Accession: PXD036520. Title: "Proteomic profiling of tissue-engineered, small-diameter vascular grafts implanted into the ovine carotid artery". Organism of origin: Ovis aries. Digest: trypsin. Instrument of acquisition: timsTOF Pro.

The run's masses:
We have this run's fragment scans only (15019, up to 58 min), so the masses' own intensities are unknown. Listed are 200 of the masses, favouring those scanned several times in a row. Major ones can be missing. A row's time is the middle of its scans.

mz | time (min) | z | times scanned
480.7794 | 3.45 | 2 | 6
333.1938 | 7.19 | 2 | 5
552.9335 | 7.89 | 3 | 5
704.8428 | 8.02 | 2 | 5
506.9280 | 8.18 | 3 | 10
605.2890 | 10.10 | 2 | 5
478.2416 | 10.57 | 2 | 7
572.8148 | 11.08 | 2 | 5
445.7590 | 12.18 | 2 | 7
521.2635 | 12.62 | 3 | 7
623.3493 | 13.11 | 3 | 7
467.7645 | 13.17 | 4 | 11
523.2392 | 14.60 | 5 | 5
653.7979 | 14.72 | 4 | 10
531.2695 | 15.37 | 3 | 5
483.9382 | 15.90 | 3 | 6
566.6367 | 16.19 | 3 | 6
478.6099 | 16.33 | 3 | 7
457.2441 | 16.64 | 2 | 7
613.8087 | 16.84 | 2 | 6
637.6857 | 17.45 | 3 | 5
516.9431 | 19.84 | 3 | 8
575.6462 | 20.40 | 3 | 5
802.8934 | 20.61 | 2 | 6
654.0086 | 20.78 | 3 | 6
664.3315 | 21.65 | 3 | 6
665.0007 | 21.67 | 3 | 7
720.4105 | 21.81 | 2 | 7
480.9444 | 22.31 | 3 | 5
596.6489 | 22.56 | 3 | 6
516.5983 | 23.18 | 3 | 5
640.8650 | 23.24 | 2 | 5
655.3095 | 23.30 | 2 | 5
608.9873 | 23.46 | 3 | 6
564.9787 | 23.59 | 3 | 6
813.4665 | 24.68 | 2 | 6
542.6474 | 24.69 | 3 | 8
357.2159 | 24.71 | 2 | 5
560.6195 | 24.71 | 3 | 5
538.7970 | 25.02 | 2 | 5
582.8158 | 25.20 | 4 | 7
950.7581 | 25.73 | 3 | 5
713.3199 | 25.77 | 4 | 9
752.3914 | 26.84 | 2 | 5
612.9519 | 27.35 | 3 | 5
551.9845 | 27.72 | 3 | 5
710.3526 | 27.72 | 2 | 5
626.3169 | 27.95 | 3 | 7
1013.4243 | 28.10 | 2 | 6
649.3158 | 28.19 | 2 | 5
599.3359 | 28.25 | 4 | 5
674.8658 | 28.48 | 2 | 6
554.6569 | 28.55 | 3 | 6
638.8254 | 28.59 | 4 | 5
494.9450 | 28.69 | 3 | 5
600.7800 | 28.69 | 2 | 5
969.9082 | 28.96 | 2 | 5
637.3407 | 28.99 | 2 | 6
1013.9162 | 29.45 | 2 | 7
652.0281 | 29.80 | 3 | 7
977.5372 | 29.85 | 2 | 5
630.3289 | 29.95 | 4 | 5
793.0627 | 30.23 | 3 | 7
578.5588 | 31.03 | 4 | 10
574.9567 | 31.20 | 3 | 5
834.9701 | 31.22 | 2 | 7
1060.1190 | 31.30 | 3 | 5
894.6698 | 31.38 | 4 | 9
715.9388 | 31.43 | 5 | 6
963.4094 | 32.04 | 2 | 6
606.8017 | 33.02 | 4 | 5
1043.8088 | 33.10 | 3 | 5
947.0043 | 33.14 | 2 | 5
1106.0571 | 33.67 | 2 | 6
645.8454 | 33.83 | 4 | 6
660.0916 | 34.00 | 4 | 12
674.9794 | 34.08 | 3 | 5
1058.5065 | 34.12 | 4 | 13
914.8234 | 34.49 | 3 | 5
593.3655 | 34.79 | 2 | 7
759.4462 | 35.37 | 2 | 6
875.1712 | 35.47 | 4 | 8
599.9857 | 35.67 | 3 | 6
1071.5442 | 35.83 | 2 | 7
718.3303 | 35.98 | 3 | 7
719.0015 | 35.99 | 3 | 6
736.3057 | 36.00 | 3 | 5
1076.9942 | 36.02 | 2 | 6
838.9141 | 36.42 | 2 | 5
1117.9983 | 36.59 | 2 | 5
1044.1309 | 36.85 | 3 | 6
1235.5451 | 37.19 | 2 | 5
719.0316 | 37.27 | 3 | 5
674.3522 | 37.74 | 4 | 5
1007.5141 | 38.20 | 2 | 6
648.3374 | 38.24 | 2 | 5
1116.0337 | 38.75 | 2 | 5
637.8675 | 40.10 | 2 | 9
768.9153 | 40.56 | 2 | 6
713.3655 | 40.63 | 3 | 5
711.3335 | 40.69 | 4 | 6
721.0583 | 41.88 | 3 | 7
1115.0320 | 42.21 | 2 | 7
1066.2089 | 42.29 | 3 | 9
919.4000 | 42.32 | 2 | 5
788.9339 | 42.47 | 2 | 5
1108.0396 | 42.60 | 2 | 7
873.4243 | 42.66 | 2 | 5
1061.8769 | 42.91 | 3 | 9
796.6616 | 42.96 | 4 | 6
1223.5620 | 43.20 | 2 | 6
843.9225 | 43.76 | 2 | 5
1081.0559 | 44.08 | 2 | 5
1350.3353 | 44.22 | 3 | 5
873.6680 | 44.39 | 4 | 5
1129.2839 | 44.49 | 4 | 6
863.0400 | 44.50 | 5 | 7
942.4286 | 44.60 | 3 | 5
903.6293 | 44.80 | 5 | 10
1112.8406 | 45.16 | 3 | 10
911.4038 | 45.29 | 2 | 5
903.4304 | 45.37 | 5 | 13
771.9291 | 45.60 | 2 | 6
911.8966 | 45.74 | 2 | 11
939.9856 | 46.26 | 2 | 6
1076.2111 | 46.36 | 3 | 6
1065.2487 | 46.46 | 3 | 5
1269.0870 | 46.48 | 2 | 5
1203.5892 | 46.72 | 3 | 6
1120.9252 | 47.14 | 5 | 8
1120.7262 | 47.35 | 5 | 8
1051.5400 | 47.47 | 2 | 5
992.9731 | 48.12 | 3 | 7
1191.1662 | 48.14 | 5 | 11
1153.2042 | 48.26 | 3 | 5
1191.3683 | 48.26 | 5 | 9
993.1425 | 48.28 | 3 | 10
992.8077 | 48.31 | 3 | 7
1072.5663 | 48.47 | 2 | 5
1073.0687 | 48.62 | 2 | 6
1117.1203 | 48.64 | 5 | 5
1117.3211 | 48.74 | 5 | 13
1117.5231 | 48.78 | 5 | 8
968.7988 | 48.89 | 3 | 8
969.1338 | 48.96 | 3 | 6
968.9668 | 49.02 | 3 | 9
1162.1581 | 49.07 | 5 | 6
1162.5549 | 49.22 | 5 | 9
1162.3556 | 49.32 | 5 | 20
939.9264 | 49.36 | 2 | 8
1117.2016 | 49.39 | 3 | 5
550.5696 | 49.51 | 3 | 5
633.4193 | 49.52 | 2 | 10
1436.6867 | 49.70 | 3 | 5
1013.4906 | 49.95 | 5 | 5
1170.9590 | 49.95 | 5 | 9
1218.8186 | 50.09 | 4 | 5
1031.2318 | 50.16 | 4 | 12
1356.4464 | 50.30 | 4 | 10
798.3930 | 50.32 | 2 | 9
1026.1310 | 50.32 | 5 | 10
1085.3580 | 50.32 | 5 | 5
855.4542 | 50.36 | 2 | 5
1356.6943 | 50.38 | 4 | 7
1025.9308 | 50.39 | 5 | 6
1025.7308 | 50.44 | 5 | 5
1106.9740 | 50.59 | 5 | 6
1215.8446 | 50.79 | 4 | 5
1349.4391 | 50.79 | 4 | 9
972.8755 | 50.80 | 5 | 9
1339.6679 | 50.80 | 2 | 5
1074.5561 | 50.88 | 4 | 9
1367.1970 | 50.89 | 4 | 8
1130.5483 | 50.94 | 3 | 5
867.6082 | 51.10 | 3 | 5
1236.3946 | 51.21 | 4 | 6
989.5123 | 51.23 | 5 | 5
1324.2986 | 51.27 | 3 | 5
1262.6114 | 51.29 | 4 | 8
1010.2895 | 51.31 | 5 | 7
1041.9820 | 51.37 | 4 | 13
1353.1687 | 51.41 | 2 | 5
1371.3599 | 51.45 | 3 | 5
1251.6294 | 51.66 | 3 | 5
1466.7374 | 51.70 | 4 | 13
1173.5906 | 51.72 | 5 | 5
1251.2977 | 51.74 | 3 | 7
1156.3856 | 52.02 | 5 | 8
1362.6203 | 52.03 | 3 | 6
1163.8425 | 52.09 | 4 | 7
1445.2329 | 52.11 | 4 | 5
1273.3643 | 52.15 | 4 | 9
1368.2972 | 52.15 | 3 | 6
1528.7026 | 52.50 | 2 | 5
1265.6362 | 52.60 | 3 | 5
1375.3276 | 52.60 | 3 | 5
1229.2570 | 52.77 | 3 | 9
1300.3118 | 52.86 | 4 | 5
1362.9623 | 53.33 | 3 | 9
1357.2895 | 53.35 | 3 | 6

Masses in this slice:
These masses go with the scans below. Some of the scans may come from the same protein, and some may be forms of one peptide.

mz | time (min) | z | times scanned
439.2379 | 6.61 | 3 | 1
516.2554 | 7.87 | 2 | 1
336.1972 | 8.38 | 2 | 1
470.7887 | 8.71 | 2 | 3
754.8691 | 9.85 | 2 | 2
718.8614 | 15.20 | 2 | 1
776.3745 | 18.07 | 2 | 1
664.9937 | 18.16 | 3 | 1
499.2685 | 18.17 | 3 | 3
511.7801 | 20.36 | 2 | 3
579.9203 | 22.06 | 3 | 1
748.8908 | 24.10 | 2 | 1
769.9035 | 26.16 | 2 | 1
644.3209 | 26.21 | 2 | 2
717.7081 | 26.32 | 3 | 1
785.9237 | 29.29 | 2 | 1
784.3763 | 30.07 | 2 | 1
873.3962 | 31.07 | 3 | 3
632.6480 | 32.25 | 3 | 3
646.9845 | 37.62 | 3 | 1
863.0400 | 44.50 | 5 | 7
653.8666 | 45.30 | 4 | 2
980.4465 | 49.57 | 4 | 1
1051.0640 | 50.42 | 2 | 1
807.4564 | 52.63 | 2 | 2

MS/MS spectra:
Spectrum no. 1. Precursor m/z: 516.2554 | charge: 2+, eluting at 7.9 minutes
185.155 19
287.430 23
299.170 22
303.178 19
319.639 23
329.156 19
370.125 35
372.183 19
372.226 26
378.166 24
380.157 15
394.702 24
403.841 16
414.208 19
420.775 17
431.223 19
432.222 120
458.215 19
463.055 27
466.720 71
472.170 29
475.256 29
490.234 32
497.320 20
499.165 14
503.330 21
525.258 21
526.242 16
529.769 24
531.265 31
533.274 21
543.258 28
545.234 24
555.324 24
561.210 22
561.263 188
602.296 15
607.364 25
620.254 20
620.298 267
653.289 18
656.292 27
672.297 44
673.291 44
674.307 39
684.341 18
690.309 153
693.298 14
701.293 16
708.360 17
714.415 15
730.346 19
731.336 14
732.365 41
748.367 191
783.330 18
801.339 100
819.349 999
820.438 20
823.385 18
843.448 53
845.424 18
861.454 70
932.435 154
Fragment ions:
y(2)	303.178
y(3)-18	414.208
y(3)	432.222
y(7)(2+)	466.720
y(4)-18	543.258
y(4)	561.263
y(5)-18	672.297
y(5)	690.309
y(6)-18	801.339
y(6)	819.349
y(7)	932.435
Putative peptide: VLEEEEQR, 99%
From: Caldesmon 1 (CALD1, A0AC11AMB6)

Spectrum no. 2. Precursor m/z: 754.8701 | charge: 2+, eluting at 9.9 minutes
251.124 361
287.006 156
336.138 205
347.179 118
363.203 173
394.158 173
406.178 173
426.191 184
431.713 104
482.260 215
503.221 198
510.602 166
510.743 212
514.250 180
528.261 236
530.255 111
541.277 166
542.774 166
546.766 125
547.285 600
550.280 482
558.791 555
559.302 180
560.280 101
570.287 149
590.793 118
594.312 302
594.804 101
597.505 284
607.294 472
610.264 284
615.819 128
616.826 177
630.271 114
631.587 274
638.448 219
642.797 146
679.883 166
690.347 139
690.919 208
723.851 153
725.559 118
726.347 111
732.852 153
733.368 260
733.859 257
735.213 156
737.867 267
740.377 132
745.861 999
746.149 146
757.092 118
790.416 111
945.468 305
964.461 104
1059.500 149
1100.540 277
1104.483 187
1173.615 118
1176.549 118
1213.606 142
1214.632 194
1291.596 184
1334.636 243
Fragment ions:
a(2)	251.124
b(3)	336.138
y(3)	363.203
b(11)(2+)	530.255
y(5)	547.285
y(11)-17(2+)	550.280
y(11)(2+)	558.791
y(13)-17(2+)	607.294
y(13)(2+)	615.819
b(7)-18	630.271
precursor-18(2+)	745.861
y(7)	790.416
y(9)-17	945.468
b(11)	1059.500
y(12)	1173.615
y(13)-17	1213.606
b(14)	1334.636
Putative peptide: MFGGPGTASRPSSTR, 99%
From: Vimentin (JEQ12_004197, A0A6P3EK74)

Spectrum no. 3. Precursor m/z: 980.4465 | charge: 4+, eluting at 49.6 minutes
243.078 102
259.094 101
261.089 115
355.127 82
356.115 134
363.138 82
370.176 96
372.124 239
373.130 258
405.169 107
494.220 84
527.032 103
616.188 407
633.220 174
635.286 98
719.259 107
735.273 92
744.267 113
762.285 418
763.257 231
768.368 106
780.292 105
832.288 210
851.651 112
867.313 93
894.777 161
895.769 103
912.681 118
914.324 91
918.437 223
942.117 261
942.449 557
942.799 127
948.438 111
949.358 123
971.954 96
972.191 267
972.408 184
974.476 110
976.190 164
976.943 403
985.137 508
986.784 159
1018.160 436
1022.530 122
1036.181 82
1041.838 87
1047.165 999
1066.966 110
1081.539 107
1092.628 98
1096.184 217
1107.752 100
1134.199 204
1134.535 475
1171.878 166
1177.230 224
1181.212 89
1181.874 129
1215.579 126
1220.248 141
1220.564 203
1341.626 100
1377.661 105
Fragment ions:
b(2)-18	243.078
int. EE	259.094
b(2)	261.089
b(3)-18	372.124
b(5)-17	616.188
b(5)	633.220
y(5)	635.286
b(6)-18	762.285
b(6)-17	763.257
b(6)	780.292
b(7)	867.313
y(23)(3+)	918.437
y(24)(3+)	942.117
y(24)(3+) isotope	942.449
b(8)-17	949.358
y(16)(2+)	974.476
precursor-17(4+)	976.190
y(25)(3+)	985.137
y(26)(3+)	1018.160
y(27)(3+)	1047.165
y(18)(2+)	1081.539
y(28)(3+)	1096.184
y(29)(3+)	1134.199
y(29)(3+) isotope	1134.535
y(30)(3+)	1177.230
y(31)(3+)	1220.248
y(22)(2+)	1341.626
Putative peptide: EMEENFSVEAANYQDTIGRLQDEIQNMKEEMAR, 90%
From: Vimentin (JEQ12_004197, A0A6P3EK74)

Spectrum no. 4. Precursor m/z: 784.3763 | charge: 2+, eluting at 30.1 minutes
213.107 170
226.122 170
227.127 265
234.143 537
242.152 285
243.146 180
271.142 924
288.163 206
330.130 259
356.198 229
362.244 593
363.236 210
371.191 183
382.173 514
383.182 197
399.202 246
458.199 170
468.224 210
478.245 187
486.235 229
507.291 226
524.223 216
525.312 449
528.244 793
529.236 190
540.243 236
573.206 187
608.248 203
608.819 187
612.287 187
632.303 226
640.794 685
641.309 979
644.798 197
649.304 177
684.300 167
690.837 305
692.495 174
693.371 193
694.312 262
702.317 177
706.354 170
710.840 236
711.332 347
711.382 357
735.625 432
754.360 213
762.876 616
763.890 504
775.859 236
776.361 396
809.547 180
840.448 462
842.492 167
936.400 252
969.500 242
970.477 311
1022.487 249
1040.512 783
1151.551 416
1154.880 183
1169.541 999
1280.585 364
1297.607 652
Fragment ions:
y(2)	234.143
int. LQ	242.152
a(2)	243.146
b(2)	271.142
int. EAE	330.130
y(3)	362.244
b(3)-17	382.173
b(3)	399.202
int. WYK	478.245
y(4)-18	507.291
y(4)	525.312
b(4)	528.244
y(10)-17(2+)	640.794
y(10)(2+)	649.304
y(5)-18	693.371
b(11)-18(2+)	702.317
b(11)(2+)	711.332
y(5)	711.382
precursor-17(2+)	775.859
precursor-17(2+) isotope	776.361
y(8)-18	1022.487
y(8)	1040.512
y(9)-18	1151.551
y(9)	1169.541
y(10)-17	1280.585
y(10)	1297.607
Putative peptide: (carb)-NLQEAEEWYKSK, 85% / none of these, 15%
From: Vimentin (JEQ12_004197, A0A6P3EK74)

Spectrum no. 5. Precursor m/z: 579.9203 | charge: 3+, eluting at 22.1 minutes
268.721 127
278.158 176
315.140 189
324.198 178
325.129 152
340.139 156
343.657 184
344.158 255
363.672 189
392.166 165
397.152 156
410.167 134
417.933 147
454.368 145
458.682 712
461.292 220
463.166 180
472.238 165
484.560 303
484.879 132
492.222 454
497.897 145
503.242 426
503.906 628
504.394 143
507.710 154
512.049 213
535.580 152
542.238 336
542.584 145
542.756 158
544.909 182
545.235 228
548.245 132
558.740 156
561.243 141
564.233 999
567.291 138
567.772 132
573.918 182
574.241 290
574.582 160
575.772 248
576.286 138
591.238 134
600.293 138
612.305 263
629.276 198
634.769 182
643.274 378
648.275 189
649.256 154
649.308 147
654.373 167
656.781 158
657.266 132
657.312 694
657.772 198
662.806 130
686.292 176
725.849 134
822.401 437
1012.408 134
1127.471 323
Fragment ions: no ion series assigned
Putative peptide: no confident match

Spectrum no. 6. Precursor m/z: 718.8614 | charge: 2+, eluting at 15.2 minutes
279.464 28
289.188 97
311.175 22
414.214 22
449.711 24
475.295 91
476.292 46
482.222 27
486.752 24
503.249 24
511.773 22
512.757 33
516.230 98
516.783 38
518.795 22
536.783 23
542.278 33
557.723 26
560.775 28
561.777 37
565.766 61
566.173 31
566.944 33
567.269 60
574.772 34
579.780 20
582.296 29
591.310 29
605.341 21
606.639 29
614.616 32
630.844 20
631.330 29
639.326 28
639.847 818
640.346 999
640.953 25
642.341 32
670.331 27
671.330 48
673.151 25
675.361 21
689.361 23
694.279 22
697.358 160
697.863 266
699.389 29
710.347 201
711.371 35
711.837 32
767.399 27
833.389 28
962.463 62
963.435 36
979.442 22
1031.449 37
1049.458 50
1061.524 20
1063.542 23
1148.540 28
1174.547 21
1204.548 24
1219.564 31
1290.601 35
Fragment ions:
y(3)	289.188
b(3)	414.214
y(5)	475.295
y(9)-18(2+)	503.249
b(8)-18(2+)	516.230
b(4)	542.278
b(9)-18(2+)	565.766
b(9)(2+)	574.772
y(11)-18(2+)	630.844
y(11)-17(2+)	631.330
y(11)(2+)	639.847
y(11)(2+) isotope	640.346
b(5)	670.331
precursor-17(2+)	710.347
y(7)	767.399
b(6)	833.389
b(8)-18	1031.449
b(8)	1049.458
b(9)	1148.540
b(10)	1219.564
b(11)	1290.601
Putative peptide: (carb)-DVRQQYESVAAK, 70% / none of these, 30%
From: Vimentin (JEQ12_004197, A0A6P3EK74), if the peptide is right

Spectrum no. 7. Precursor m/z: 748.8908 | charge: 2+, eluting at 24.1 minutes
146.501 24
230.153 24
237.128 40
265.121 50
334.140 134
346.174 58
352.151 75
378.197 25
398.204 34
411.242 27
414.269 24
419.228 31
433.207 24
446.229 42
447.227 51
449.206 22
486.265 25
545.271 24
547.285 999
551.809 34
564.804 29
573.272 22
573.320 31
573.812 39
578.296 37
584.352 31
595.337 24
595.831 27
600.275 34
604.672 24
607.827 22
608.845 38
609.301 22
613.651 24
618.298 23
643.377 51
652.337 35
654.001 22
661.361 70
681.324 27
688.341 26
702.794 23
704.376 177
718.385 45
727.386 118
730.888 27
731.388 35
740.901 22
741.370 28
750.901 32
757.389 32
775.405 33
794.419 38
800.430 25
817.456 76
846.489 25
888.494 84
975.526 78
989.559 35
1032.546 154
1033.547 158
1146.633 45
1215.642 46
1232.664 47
Fragment ions:
a(2)	237.128
b(2)	265.121
b(3)-18	334.140
y(3)-17	346.174
b(3)	352.151
y(4)-17	433.207
b(4)-18	447.227
y(5)	547.285
y(11)-17(2+)	564.804
y(11)(2+)	573.320
y(12)-18(2+)	607.827
y(6)	704.376
b(8)-18	775.405
y(7)-17	800.430
y(7)	817.456
y(8)	888.494
y(9)	975.526
y(10)	1032.546
y(10) isotope	1033.547
y(12)-17	1215.642
y(12)	1232.664
Putative peptide: TYSLGSALR(cit)PSTSR, 90%
From: Vimentin (JEQ12_004197, A0A6P3EK74)

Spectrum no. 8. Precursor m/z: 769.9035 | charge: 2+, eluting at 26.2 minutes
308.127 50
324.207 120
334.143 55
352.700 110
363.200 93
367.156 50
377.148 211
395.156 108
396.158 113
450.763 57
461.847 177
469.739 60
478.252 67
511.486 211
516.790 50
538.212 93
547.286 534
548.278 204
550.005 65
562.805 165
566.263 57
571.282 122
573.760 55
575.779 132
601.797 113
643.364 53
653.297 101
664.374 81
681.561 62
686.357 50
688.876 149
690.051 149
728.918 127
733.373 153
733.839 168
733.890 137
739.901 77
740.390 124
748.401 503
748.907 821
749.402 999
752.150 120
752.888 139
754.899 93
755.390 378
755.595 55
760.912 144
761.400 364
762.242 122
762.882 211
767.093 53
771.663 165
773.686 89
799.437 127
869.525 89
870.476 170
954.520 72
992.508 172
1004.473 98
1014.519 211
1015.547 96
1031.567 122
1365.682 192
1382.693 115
Fragment ions:
b(2)	308.127
y(3)	363.200
a(3)	367.156
b(3)-18	377.148
b(3)	395.156
y(5)	547.286
y(6)-17	686.357
y(13)-18(2+)	688.876
precursor-17(2+)	761.400
y(7)-17	799.437
y(8)-17	870.476
b(9)	992.508
y(10)-17	1014.519
y(10)	1031.567
Putative peptide: (carb)-TYSLGSALRPSTSR, 35% / none of these, 65%
From: Vimentin (JEQ12_004197, A0A6P3EK74), if the peptide is right

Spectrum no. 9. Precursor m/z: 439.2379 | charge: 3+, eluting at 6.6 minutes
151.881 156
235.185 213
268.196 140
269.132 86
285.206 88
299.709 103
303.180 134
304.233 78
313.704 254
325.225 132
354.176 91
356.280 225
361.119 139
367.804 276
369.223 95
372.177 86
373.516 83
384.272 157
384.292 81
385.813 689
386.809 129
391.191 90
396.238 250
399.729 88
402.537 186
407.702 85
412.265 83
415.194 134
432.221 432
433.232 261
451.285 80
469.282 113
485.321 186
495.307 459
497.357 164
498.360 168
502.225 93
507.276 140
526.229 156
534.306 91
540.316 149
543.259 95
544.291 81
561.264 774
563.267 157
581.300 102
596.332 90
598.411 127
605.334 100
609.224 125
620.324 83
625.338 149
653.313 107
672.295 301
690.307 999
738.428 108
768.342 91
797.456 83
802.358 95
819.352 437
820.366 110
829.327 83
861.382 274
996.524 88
Against scan 1, this peptide measures about 284.20 Da heavier. Recurring here: that scan's y(2), y(3), y(4), y(5) and y(6).
Fragment ions:
b(2)	285.206
y(2)	303.180
b(5)(2+)	313.704
a(3)	356.280
b(6)-18(2+)	369.223
int. LEE	372.177
b(3)	384.272
y(3)-17	415.194
y(3)	432.221
precursor-18(3+)	433.232
b(4)	497.357
y(4)-18	543.259
y(4)	561.264
y(5)-18	672.295
y(5)	690.307
y(6)	819.352
Putative peptide: RKVLEEEEQR, 99%
From: Caldesmon 1 (CALD1, A0AC11AMB6)

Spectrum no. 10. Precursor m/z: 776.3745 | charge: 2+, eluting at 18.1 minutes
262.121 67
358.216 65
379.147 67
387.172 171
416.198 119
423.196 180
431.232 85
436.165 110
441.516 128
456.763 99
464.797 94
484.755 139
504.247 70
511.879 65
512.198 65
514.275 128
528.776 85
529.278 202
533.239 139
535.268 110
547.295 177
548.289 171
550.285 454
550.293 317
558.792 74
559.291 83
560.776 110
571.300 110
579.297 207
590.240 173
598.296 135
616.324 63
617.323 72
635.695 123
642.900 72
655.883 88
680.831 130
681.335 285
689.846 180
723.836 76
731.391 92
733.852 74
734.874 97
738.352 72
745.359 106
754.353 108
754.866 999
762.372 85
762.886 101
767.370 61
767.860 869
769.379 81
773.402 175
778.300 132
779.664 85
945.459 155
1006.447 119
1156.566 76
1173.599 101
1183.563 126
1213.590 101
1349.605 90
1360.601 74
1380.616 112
Fragment ions:
b(3)	379.147
y(8)(2+)	431.232
b(4)	436.165
y(5)-18	529.278
y(11)(2+)	558.792
y(11)(2+) isotope	559.291
b(6)	590.240
y(14)-17(2+)	680.831
precursor-18(2+)	767.370
precursor-17(2+)	767.860
y(12)-17	1156.566
y(12)	1173.599
y(13)-17	1213.590
b(14)-17	1360.601
Putative peptide: (carb)-MFGGPGTASRPSSTR, 40% / none of these, 60%
From: Vimentin (JEQ12_004197, A0A6P3EK74), if the peptide is right

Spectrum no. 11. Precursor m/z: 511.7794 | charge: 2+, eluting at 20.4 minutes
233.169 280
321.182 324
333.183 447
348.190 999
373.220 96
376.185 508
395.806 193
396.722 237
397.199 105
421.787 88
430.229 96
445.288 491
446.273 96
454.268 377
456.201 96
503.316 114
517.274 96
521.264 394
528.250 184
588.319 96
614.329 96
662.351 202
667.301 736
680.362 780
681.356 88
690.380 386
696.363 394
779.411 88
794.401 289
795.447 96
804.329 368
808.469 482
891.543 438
Fragment ions:
y(3)	333.183
int. SFL	348.190
int. FLD	376.185
b(4)	430.229
y(8)(2+)	454.268
y(6)-18	662.351
y(6)	680.362
b(6)	690.380
y(7)	808.469
Putative peptide: DVKSFLDAK, 98%
From: Caldesmon 1 (CALD1, A0AC11AMB6)

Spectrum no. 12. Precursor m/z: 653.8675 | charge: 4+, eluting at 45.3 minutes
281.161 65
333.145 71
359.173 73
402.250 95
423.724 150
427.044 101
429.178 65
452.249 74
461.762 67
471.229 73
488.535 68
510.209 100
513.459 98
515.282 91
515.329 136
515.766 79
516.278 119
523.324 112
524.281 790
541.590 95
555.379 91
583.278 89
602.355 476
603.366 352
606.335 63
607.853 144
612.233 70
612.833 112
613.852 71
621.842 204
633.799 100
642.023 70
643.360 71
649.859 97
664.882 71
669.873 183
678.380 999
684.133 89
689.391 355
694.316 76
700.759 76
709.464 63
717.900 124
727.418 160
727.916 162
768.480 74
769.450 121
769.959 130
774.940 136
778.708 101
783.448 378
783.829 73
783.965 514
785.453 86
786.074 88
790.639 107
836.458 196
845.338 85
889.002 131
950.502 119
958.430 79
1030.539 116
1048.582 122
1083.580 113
Fragment ions:
int. PNF	359.173
y(3)	402.250
y(9)-18(2+)	515.282
y(4)	515.329
y(9)-17(2+)	515.766
b(5)-18	523.324
y(9)(2+)	524.281
y(5)	602.355
b(11)-18(2+)	612.833
b(11)(2+)	621.842
b(17)(3+)	642.023
b(12)-17(2+)	669.873
b(12)(2+)	678.380
y(6)	689.391
b(13)-18(2+)	717.900
b(14)-17(2+)	774.940
b(14)(2+)	783.448
y(7)	836.458
b(16)(2+)	889.002
y(8)	950.502
y(9)-17	1030.539
Putative peptide: KLLEGEESRISLPLPNFSSLNLR, 90%
From: Vimentin (JEQ12_004197, A0A6P3EK74)

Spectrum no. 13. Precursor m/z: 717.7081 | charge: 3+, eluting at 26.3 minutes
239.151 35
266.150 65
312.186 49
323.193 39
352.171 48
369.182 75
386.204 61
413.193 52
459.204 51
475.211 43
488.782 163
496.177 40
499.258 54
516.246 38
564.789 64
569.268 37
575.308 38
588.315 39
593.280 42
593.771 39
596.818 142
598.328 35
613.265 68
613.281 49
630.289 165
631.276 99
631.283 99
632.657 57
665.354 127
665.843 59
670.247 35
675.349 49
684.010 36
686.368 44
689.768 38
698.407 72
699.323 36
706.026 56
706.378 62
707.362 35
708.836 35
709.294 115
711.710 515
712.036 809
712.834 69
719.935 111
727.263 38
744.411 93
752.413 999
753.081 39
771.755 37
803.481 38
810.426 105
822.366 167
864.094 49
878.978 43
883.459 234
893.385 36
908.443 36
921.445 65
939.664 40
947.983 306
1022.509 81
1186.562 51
Fragment ions:
b(2)-18	239.151
b(3)-17	369.182
b(3)	386.204
y(9)(2+)	488.782
b(4)-17	516.246
y(11)(2+)	596.818
b(5)-18	630.289
b(5)-17	631.276
precursor-18(3+)	711.710
precursor-17(3+)	712.036
y(14)(2+)	752.413
y(16)(2+)	883.459
y(17)(2+)	947.983
Putative peptide: QKEFDPTITDASLSLSSRR, 90%
From: Caldesmon 1 (CALD1, A0AC11AMB6)

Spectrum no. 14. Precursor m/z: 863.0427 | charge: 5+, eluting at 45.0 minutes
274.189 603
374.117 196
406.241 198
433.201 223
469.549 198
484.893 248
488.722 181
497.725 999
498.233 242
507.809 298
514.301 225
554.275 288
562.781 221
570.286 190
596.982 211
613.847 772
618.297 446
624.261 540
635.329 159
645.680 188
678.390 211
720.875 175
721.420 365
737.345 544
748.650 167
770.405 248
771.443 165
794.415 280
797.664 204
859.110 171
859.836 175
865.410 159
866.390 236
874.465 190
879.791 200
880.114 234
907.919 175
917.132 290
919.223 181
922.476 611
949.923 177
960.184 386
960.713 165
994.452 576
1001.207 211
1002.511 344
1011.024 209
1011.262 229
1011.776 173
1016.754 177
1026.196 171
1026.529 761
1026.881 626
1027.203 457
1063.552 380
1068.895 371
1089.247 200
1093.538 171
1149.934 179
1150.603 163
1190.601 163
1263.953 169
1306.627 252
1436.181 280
Fragment ions:
y(2)	274.189
int. DEE	374.117
b(7)(2+)	433.201
b(8)-18(2+)	488.722
b(8)(2+)	497.725
y(9)(2+)	507.809
y(14)(3+)	514.301
b(9)(2+)	554.275
y(11)(2+)	613.847
b(10)(2+)	618.297
b(5)	624.261
y(13)(2+)	721.420
b(6)	737.345
b(7)	865.410
b(8)	994.452
y(26)(3+)	1002.511
y(27)(3+)	1026.196
y(19)-17(2+)	1063.552
y(28)(3+)	1068.895
b(11)	1306.627
Putative peptide: LHDEEIQELQAQIQEQHVQIDMDVSKPDLTAALRDVR, 90%
From: Vimentin (JEQ12_004197, A0A6P3EK74)

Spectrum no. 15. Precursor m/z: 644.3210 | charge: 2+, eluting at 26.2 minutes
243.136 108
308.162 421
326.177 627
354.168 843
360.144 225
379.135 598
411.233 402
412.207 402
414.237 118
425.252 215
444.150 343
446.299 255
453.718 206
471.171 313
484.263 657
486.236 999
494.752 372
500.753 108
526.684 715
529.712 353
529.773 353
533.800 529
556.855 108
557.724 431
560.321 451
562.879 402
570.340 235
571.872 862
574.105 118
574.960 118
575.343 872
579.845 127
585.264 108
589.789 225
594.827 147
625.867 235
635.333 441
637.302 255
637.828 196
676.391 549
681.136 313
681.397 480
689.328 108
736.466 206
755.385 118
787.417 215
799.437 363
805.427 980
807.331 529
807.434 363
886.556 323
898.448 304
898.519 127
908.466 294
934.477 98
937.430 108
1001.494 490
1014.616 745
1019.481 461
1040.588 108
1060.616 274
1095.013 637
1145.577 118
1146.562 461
Fragment ions:
a(3)	326.177
b(3)	354.168
y(4)	446.299
y(5)	575.343
y(6)	676.391
y(7)-18	787.417
y(7)	805.427
y(8)	934.477
Putative peptide: (pyro)-QELEETEVVTK, 99%
From: Caldesmon 1 (CALD1, A0AC11AMB6)

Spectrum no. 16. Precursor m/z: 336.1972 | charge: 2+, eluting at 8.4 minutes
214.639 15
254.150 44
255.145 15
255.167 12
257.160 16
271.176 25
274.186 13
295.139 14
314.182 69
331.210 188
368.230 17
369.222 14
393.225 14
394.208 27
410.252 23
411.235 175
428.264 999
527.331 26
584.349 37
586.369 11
Fragment ions:
y(4)(2+)	214.639
int. GVP	254.150
y(2)-17	257.160
y(2)	274.186
y(3)-17	314.182
y(3)	331.210
y(4)-18	410.252
y(4)-17	411.235
y(4)	428.264
y(5)	527.331
y(6)	584.349
Putative peptide: SGVPGVR, 99%
From: Vimentin (JEQ12_004197, A0A6P3EK74)

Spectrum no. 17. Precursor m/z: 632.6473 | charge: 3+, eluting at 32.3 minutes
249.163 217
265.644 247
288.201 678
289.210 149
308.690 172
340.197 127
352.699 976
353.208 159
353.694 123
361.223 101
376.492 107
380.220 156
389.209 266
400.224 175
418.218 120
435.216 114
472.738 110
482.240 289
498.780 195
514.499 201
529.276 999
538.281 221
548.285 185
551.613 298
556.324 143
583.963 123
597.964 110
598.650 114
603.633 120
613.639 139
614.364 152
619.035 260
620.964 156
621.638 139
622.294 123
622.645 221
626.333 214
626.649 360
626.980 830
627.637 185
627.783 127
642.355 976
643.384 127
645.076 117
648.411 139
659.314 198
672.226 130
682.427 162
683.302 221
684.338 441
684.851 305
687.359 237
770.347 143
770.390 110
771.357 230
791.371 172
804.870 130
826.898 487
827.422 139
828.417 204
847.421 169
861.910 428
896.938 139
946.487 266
Fragment ions:
y(2)	288.201
b(3)-17	340.197
y(5)(2+)	352.699
y(3)-17	400.224
y(7)-18(2+)	472.738
b(5)	529.276
y(4)-17	556.324
y(14)(3+)	603.633
a(6)	614.364
precursor-18(3+)	626.649
precursor-17(3+)	626.980
y(9)(2+)	627.783
b(6)	642.355
y(10)(2+)	684.338
y(5)-17	687.359
y(12)(2+)	770.347
b(13)(2+)	804.870
y(13)(2+)	826.898
Putative peptide: SRLGDLYEEEMRELR, 90%
From: Vimentin (JEQ12_004197, A0A6P3EK74)

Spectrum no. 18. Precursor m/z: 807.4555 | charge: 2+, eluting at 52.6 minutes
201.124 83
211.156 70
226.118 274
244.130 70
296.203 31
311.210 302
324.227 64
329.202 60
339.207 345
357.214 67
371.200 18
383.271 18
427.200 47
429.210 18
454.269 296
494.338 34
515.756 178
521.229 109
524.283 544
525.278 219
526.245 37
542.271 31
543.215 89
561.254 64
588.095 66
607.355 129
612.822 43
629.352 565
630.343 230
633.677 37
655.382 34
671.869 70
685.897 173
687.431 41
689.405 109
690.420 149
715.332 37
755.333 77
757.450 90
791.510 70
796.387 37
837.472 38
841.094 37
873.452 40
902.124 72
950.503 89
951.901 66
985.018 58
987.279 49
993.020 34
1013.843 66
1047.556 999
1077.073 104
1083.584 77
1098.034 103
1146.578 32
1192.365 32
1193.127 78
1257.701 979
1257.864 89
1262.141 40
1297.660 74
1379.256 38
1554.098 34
Fragment ions:
int. SL	201.124
b(2)-18	226.118
b(2)	244.130
int. LPL	324.227
b(3)-18	339.207
b(3)	357.214
b(4)	454.269
y(9)(2+)	524.283
y(11)(2+)	629.352
y(12)(2+)	685.897
y(6)	689.405
y(8)	950.503
y(9)	1047.556
y(11)	1257.701
Putative peptide: (carb)-ISLPLPNFSSLNLR, 40% / none of these, 60%
From: Vimentin (JEQ12_004197, A0A6P3EK74), if the peptide is right

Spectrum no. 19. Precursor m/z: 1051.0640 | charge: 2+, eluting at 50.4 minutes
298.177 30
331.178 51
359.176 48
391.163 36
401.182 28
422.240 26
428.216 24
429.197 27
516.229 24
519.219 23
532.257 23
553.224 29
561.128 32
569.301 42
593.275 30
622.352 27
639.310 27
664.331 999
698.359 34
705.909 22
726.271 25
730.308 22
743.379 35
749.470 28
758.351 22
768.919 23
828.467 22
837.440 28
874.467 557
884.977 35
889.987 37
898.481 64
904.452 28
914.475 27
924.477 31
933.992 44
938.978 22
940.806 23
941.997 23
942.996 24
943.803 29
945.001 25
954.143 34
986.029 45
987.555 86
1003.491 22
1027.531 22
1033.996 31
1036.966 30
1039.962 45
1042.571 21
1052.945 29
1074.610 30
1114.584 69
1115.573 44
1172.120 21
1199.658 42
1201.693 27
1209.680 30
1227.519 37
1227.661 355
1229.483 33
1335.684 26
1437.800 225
Fragment ions:
int. SLP	298.177
int. PLPN	422.240
int. LEGE	429.197
y(6)	664.331
b(7)	758.351
y(8)	874.467
b(16)-17(2+)	889.987
b(16)(2+)	898.481
b(8)	914.475
b(17)(2+)	941.997
y(9)	987.555
b(9)	1027.531
b(10)	1114.584
a(11)	1199.658
b(11)	1227.661
b(13)	1437.800
Putative peptide: LLEGEESRISLPLPNFSSL, 90%
From: Vimentin (JEQ12_004197, A0A6P3EK74)

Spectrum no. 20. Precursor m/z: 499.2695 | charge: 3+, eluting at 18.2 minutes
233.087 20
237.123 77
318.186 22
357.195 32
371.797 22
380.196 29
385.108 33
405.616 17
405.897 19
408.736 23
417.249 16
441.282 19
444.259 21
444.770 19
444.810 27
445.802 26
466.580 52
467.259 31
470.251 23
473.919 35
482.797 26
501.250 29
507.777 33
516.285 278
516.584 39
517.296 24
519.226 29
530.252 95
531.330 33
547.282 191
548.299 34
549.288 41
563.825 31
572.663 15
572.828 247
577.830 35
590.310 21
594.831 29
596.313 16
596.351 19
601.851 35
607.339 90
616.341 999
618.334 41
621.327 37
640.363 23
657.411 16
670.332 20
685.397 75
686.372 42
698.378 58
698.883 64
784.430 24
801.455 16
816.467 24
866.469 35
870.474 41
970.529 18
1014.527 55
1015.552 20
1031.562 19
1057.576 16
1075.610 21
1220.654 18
Relative to scan 7, this peptide measures about 0.98 Da lighter. Recurring here: scan 7's y(5). Moved by the same mass, divided by the ion's charge: that scan's y(7) to 816.467, y(10) to 1031.562, y(11)(2+) to 572.828.
Fragment ions:
a(2)	237.123
y(7)(2+)	408.736
y(8)(2+)	444.259
y(10)-17(2+)	507.777
y(10)(2+)	516.285
y(5)-17	530.252
y(5)	547.282
y(11)-18(2+)	563.825
y(11)(2+)	572.828
y(12)-18(2+)	607.339
y(12)(2+)	616.341
y(7)	816.467
y(8)-17	870.474
y(10)-17	1014.527
y(10)	1031.562
Putative peptide: TYSLGSALRPSTSR, 90%
From: Vimentin (JEQ12_004197, A0A6P3EK74)

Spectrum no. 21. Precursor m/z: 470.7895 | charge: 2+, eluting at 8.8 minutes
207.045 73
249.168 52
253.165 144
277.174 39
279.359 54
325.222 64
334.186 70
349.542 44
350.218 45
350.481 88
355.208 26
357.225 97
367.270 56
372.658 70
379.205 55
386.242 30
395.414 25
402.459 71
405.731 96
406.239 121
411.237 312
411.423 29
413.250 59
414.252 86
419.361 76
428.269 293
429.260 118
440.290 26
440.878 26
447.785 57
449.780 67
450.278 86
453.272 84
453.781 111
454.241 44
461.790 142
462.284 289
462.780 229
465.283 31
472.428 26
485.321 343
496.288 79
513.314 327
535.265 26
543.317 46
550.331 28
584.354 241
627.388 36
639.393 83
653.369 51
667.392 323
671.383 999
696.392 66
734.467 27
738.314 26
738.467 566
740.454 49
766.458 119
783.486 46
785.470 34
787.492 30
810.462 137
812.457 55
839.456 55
Fragment ions:
b(2)-17	253.165
b(3)	357.225
y(8)-17(2+)	405.731
y(4)-17	411.237
b(4)	414.252
y(4)	428.269
precursor-18(2+)	461.790
precursor-17(2+)	462.284
a(5)	485.321
b(5)-17	496.288
b(5)	513.314
y(6)	584.354
a(7)	639.393
y(7)-18	653.369
b(7)	667.392
y(7)	671.383
a(8)	738.467
b(8)	766.458
y(8)-17	810.462
Putative peptide: LRSGVPGVR, 99%
From: Vimentin (JEQ12_004197, A0A6P3EK74)

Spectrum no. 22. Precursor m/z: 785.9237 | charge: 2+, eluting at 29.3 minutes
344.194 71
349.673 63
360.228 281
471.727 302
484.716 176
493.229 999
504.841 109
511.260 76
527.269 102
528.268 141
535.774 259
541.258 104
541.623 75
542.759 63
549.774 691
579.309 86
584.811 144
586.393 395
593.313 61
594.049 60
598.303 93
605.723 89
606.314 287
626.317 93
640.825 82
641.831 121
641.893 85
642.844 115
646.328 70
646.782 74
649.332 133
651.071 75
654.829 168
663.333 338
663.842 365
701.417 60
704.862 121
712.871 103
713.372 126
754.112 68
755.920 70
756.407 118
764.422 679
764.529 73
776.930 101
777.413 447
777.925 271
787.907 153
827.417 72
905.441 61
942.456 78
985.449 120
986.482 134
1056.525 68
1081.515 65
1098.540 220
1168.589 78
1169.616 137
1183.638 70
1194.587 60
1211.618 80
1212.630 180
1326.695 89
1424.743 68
Fragment ions: no ion series assigned
Putative peptide: unknown

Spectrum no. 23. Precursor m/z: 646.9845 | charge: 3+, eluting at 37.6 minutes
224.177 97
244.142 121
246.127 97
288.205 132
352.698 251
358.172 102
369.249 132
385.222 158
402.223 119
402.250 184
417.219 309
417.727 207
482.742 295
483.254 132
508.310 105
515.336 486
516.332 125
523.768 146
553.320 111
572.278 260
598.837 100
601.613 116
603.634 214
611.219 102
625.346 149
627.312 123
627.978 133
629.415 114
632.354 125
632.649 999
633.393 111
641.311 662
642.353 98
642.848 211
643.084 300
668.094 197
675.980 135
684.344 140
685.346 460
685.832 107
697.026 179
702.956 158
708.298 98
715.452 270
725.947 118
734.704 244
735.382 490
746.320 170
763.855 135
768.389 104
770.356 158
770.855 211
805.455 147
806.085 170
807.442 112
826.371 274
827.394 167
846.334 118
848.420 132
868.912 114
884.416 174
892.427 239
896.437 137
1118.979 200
Fragment ions:
y(2)	288.205
y(5)(2+)	352.698
y(6)(2+)	417.219
b(5)	572.278
y(14)(3+)	603.634
precursor-17(3+)	641.311
y(10)(2+)	684.344
y(12)(2+)	770.356
y(12)(2+) isotope	770.855
b(13)(2+)	826.371
b(7)	848.420
y(14)-17(2+)	896.437
Putative peptide: (carb)-SRLGDLYEEEMRELR, 30% / none of these, 70%
From: Vimentin (JEQ12_004197, A0A6P3EK74), if the peptide is right

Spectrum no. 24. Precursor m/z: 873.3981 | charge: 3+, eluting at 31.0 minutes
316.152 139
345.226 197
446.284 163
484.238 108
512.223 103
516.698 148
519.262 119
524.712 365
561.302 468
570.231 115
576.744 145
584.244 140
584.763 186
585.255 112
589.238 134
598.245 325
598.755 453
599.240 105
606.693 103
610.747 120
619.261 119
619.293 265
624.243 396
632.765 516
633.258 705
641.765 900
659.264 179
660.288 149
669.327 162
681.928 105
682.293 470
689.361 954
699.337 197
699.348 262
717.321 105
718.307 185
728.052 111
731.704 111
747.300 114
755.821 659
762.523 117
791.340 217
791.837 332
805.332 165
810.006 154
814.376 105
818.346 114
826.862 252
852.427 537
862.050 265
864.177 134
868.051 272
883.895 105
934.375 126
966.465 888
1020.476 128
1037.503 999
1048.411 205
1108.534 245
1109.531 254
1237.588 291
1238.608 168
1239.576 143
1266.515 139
Fragment ions:
int. SVE	316.152
y(3)	345.226
y(9)(2+)	519.262
b(8)(2+)	524.712
y(5)	561.302
b(9)-18(2+)	589.238
b(9)(2+)	598.245
y(11)(2+)	619.293
b(10)-18(2+)	632.765
b(10)-17(2+)	633.258
b(10)(2+)	641.765
b(5)-17	659.264
b(11)-18(2+)	682.293
y(6)	689.361
b(12)-17(2+)	747.300
b(12)(2+)	755.821
b(13)(2+)	791.340
b(13)(2+) isotope	791.837
b(6)	805.332
b(14)-17(2+)	818.346
b(14)(2+)	826.862
y(7)	852.427
b(7)	934.375
y(8)	966.465
y(9)-17	1020.476
y(9)	1037.503
b(8)	1048.411
y(10)	1108.534
y(10) isotope	1109.531
y(11)	1237.588
Putative peptide: QMREMEENFSVEAANYQDTIGR, 99%
From: Vimentin (JEQ12_004197, A0A6P3EK74)

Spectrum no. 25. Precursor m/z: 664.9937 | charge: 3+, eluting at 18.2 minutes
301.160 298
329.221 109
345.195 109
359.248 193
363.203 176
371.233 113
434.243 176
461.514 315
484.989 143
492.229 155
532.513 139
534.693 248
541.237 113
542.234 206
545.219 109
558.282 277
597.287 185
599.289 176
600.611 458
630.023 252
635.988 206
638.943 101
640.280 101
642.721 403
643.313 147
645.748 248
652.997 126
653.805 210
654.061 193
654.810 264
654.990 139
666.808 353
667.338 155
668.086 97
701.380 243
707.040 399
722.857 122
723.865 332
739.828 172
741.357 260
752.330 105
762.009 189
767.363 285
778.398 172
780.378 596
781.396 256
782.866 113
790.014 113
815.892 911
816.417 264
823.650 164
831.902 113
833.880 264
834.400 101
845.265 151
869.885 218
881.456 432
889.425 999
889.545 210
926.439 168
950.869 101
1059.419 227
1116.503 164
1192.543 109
Fragment ions:
b(3)-18	345.195
b(3)	363.203
b(4)	434.243
y(10)(2+)	558.282
y(17)(3+)	635.988
y(13)(2+)	722.857
y(14)(2+)	780.378
y(15)(2+)	815.892
y(16)(2+)	889.425
Putative peptide: SKFADLSEAANRN(deam)NDALR, 30% / SKFADLSEAAN(deam)RNNDALR, 30% / SKFADLSEAANRNN(deam)DALR, 20% / none of these, 20%
Same sequence; the site is what is uncertain.
From: Vimentin (JEQ12_004197, A0A6P3EK74), if the peptide is right

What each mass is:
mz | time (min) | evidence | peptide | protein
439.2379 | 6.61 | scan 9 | RKVLEEEEQR | CALD1
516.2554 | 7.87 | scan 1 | VLEEEEQR | CALD1
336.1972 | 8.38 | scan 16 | SGVPGVR | Vimentin (A0A6P3EK74)
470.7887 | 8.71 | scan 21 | LRSGVPGVR | Vimentin (A0A6P3EK74)
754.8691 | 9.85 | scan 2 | MFGGPGTASRPSSTR | Vimentin (A0A6P3EK74)
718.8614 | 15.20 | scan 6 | (carb)-DVRQQYESVAAK (uncertain) | Vimentin (A0A6P3EK74), if the peptide is right
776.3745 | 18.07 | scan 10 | (carb)-MFGGPGTASRPSSTR (only a guess) | Vimentin (A0A6P3EK74), if the peptide is right
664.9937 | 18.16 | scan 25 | SKFADLSEAANRN(deam)NDALR (only a guess) | Vimentin (A0A6P3EK74), if the peptide is right
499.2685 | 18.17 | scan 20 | TYSLGSALRPSTSR | Vimentin (A0A6P3EK74)
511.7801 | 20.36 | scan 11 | DVKSFLDAK | CALD1
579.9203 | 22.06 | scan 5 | unknown | -
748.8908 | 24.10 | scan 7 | TYSLGSALR(cit)PSTSR | Vimentin (A0A6P3EK74)
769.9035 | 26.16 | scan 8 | (carb)-TYSLGSALRPSTSR (only a guess) | Vimentin (A0A6P3EK74), if the peptide is right
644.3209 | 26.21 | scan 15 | (pyro)-QELEETEVVTK | CALD1
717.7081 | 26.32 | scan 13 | QKEFDPTITDASLSLSSRR | CALD1
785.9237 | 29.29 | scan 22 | unknown | -
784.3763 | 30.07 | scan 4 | (carb)-NLQEAEEWYKSK | Vimentin (A0A6P3EK74)
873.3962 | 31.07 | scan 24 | QMREMEENFSVEAANYQDTIGR | Vimentin (A0A6P3EK74)
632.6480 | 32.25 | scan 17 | SRLGDLYEEEMRELR | Vimentin (A0A6P3EK74)
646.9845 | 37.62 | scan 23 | (carb)-SRLGDLYEEEMRELR (only a guess) | Vimentin (A0A6P3EK74), if the peptide is right
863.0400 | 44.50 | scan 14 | LHDEEIQELQAQIQEQHVQIDMDVSKPDLTAALRDVR | Vimentin (A0A6P3EK74)
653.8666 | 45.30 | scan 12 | KLLEGEESRISLPLPNFSSLNLR | Vimentin (A0A6P3EK74)
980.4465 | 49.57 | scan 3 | EMEENFSVEAANYQDTIGRLQDEIQNMKEEMAR | Vimentin (A0A6P3EK74)
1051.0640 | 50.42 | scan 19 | LLEGEESRISLPLPNFSSL | Vimentin (A0A6P3EK74)
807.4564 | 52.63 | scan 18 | (carb)-ISLPLPNFSSLNLR (only a guess) | Vimentin (A0A6P3EK74), if the peptide is right

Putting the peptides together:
- Scans 1, 9, 11, 13 and 15: 5 peptides of Caldesmon 1 (CALD1, A0AC11AMB6). These scans cover residues 112-130, 154-164, 469-477 and 567-576 of its 783 residues.
- Scans 2, 3, 4, 7, 12, 14, 16, 17, 19, 20, 21 and 24: 11 peptides of Vimentin (JEQ12_004197, A0A6P3EK74). These scans cover residues 14-28, 37-50, 70-78, 144-158, 237-273, 283-294, 343-378 and 402-424 of its 466 residues. Scans 6, 8, 10, 18, 23 and 25 may belong here too.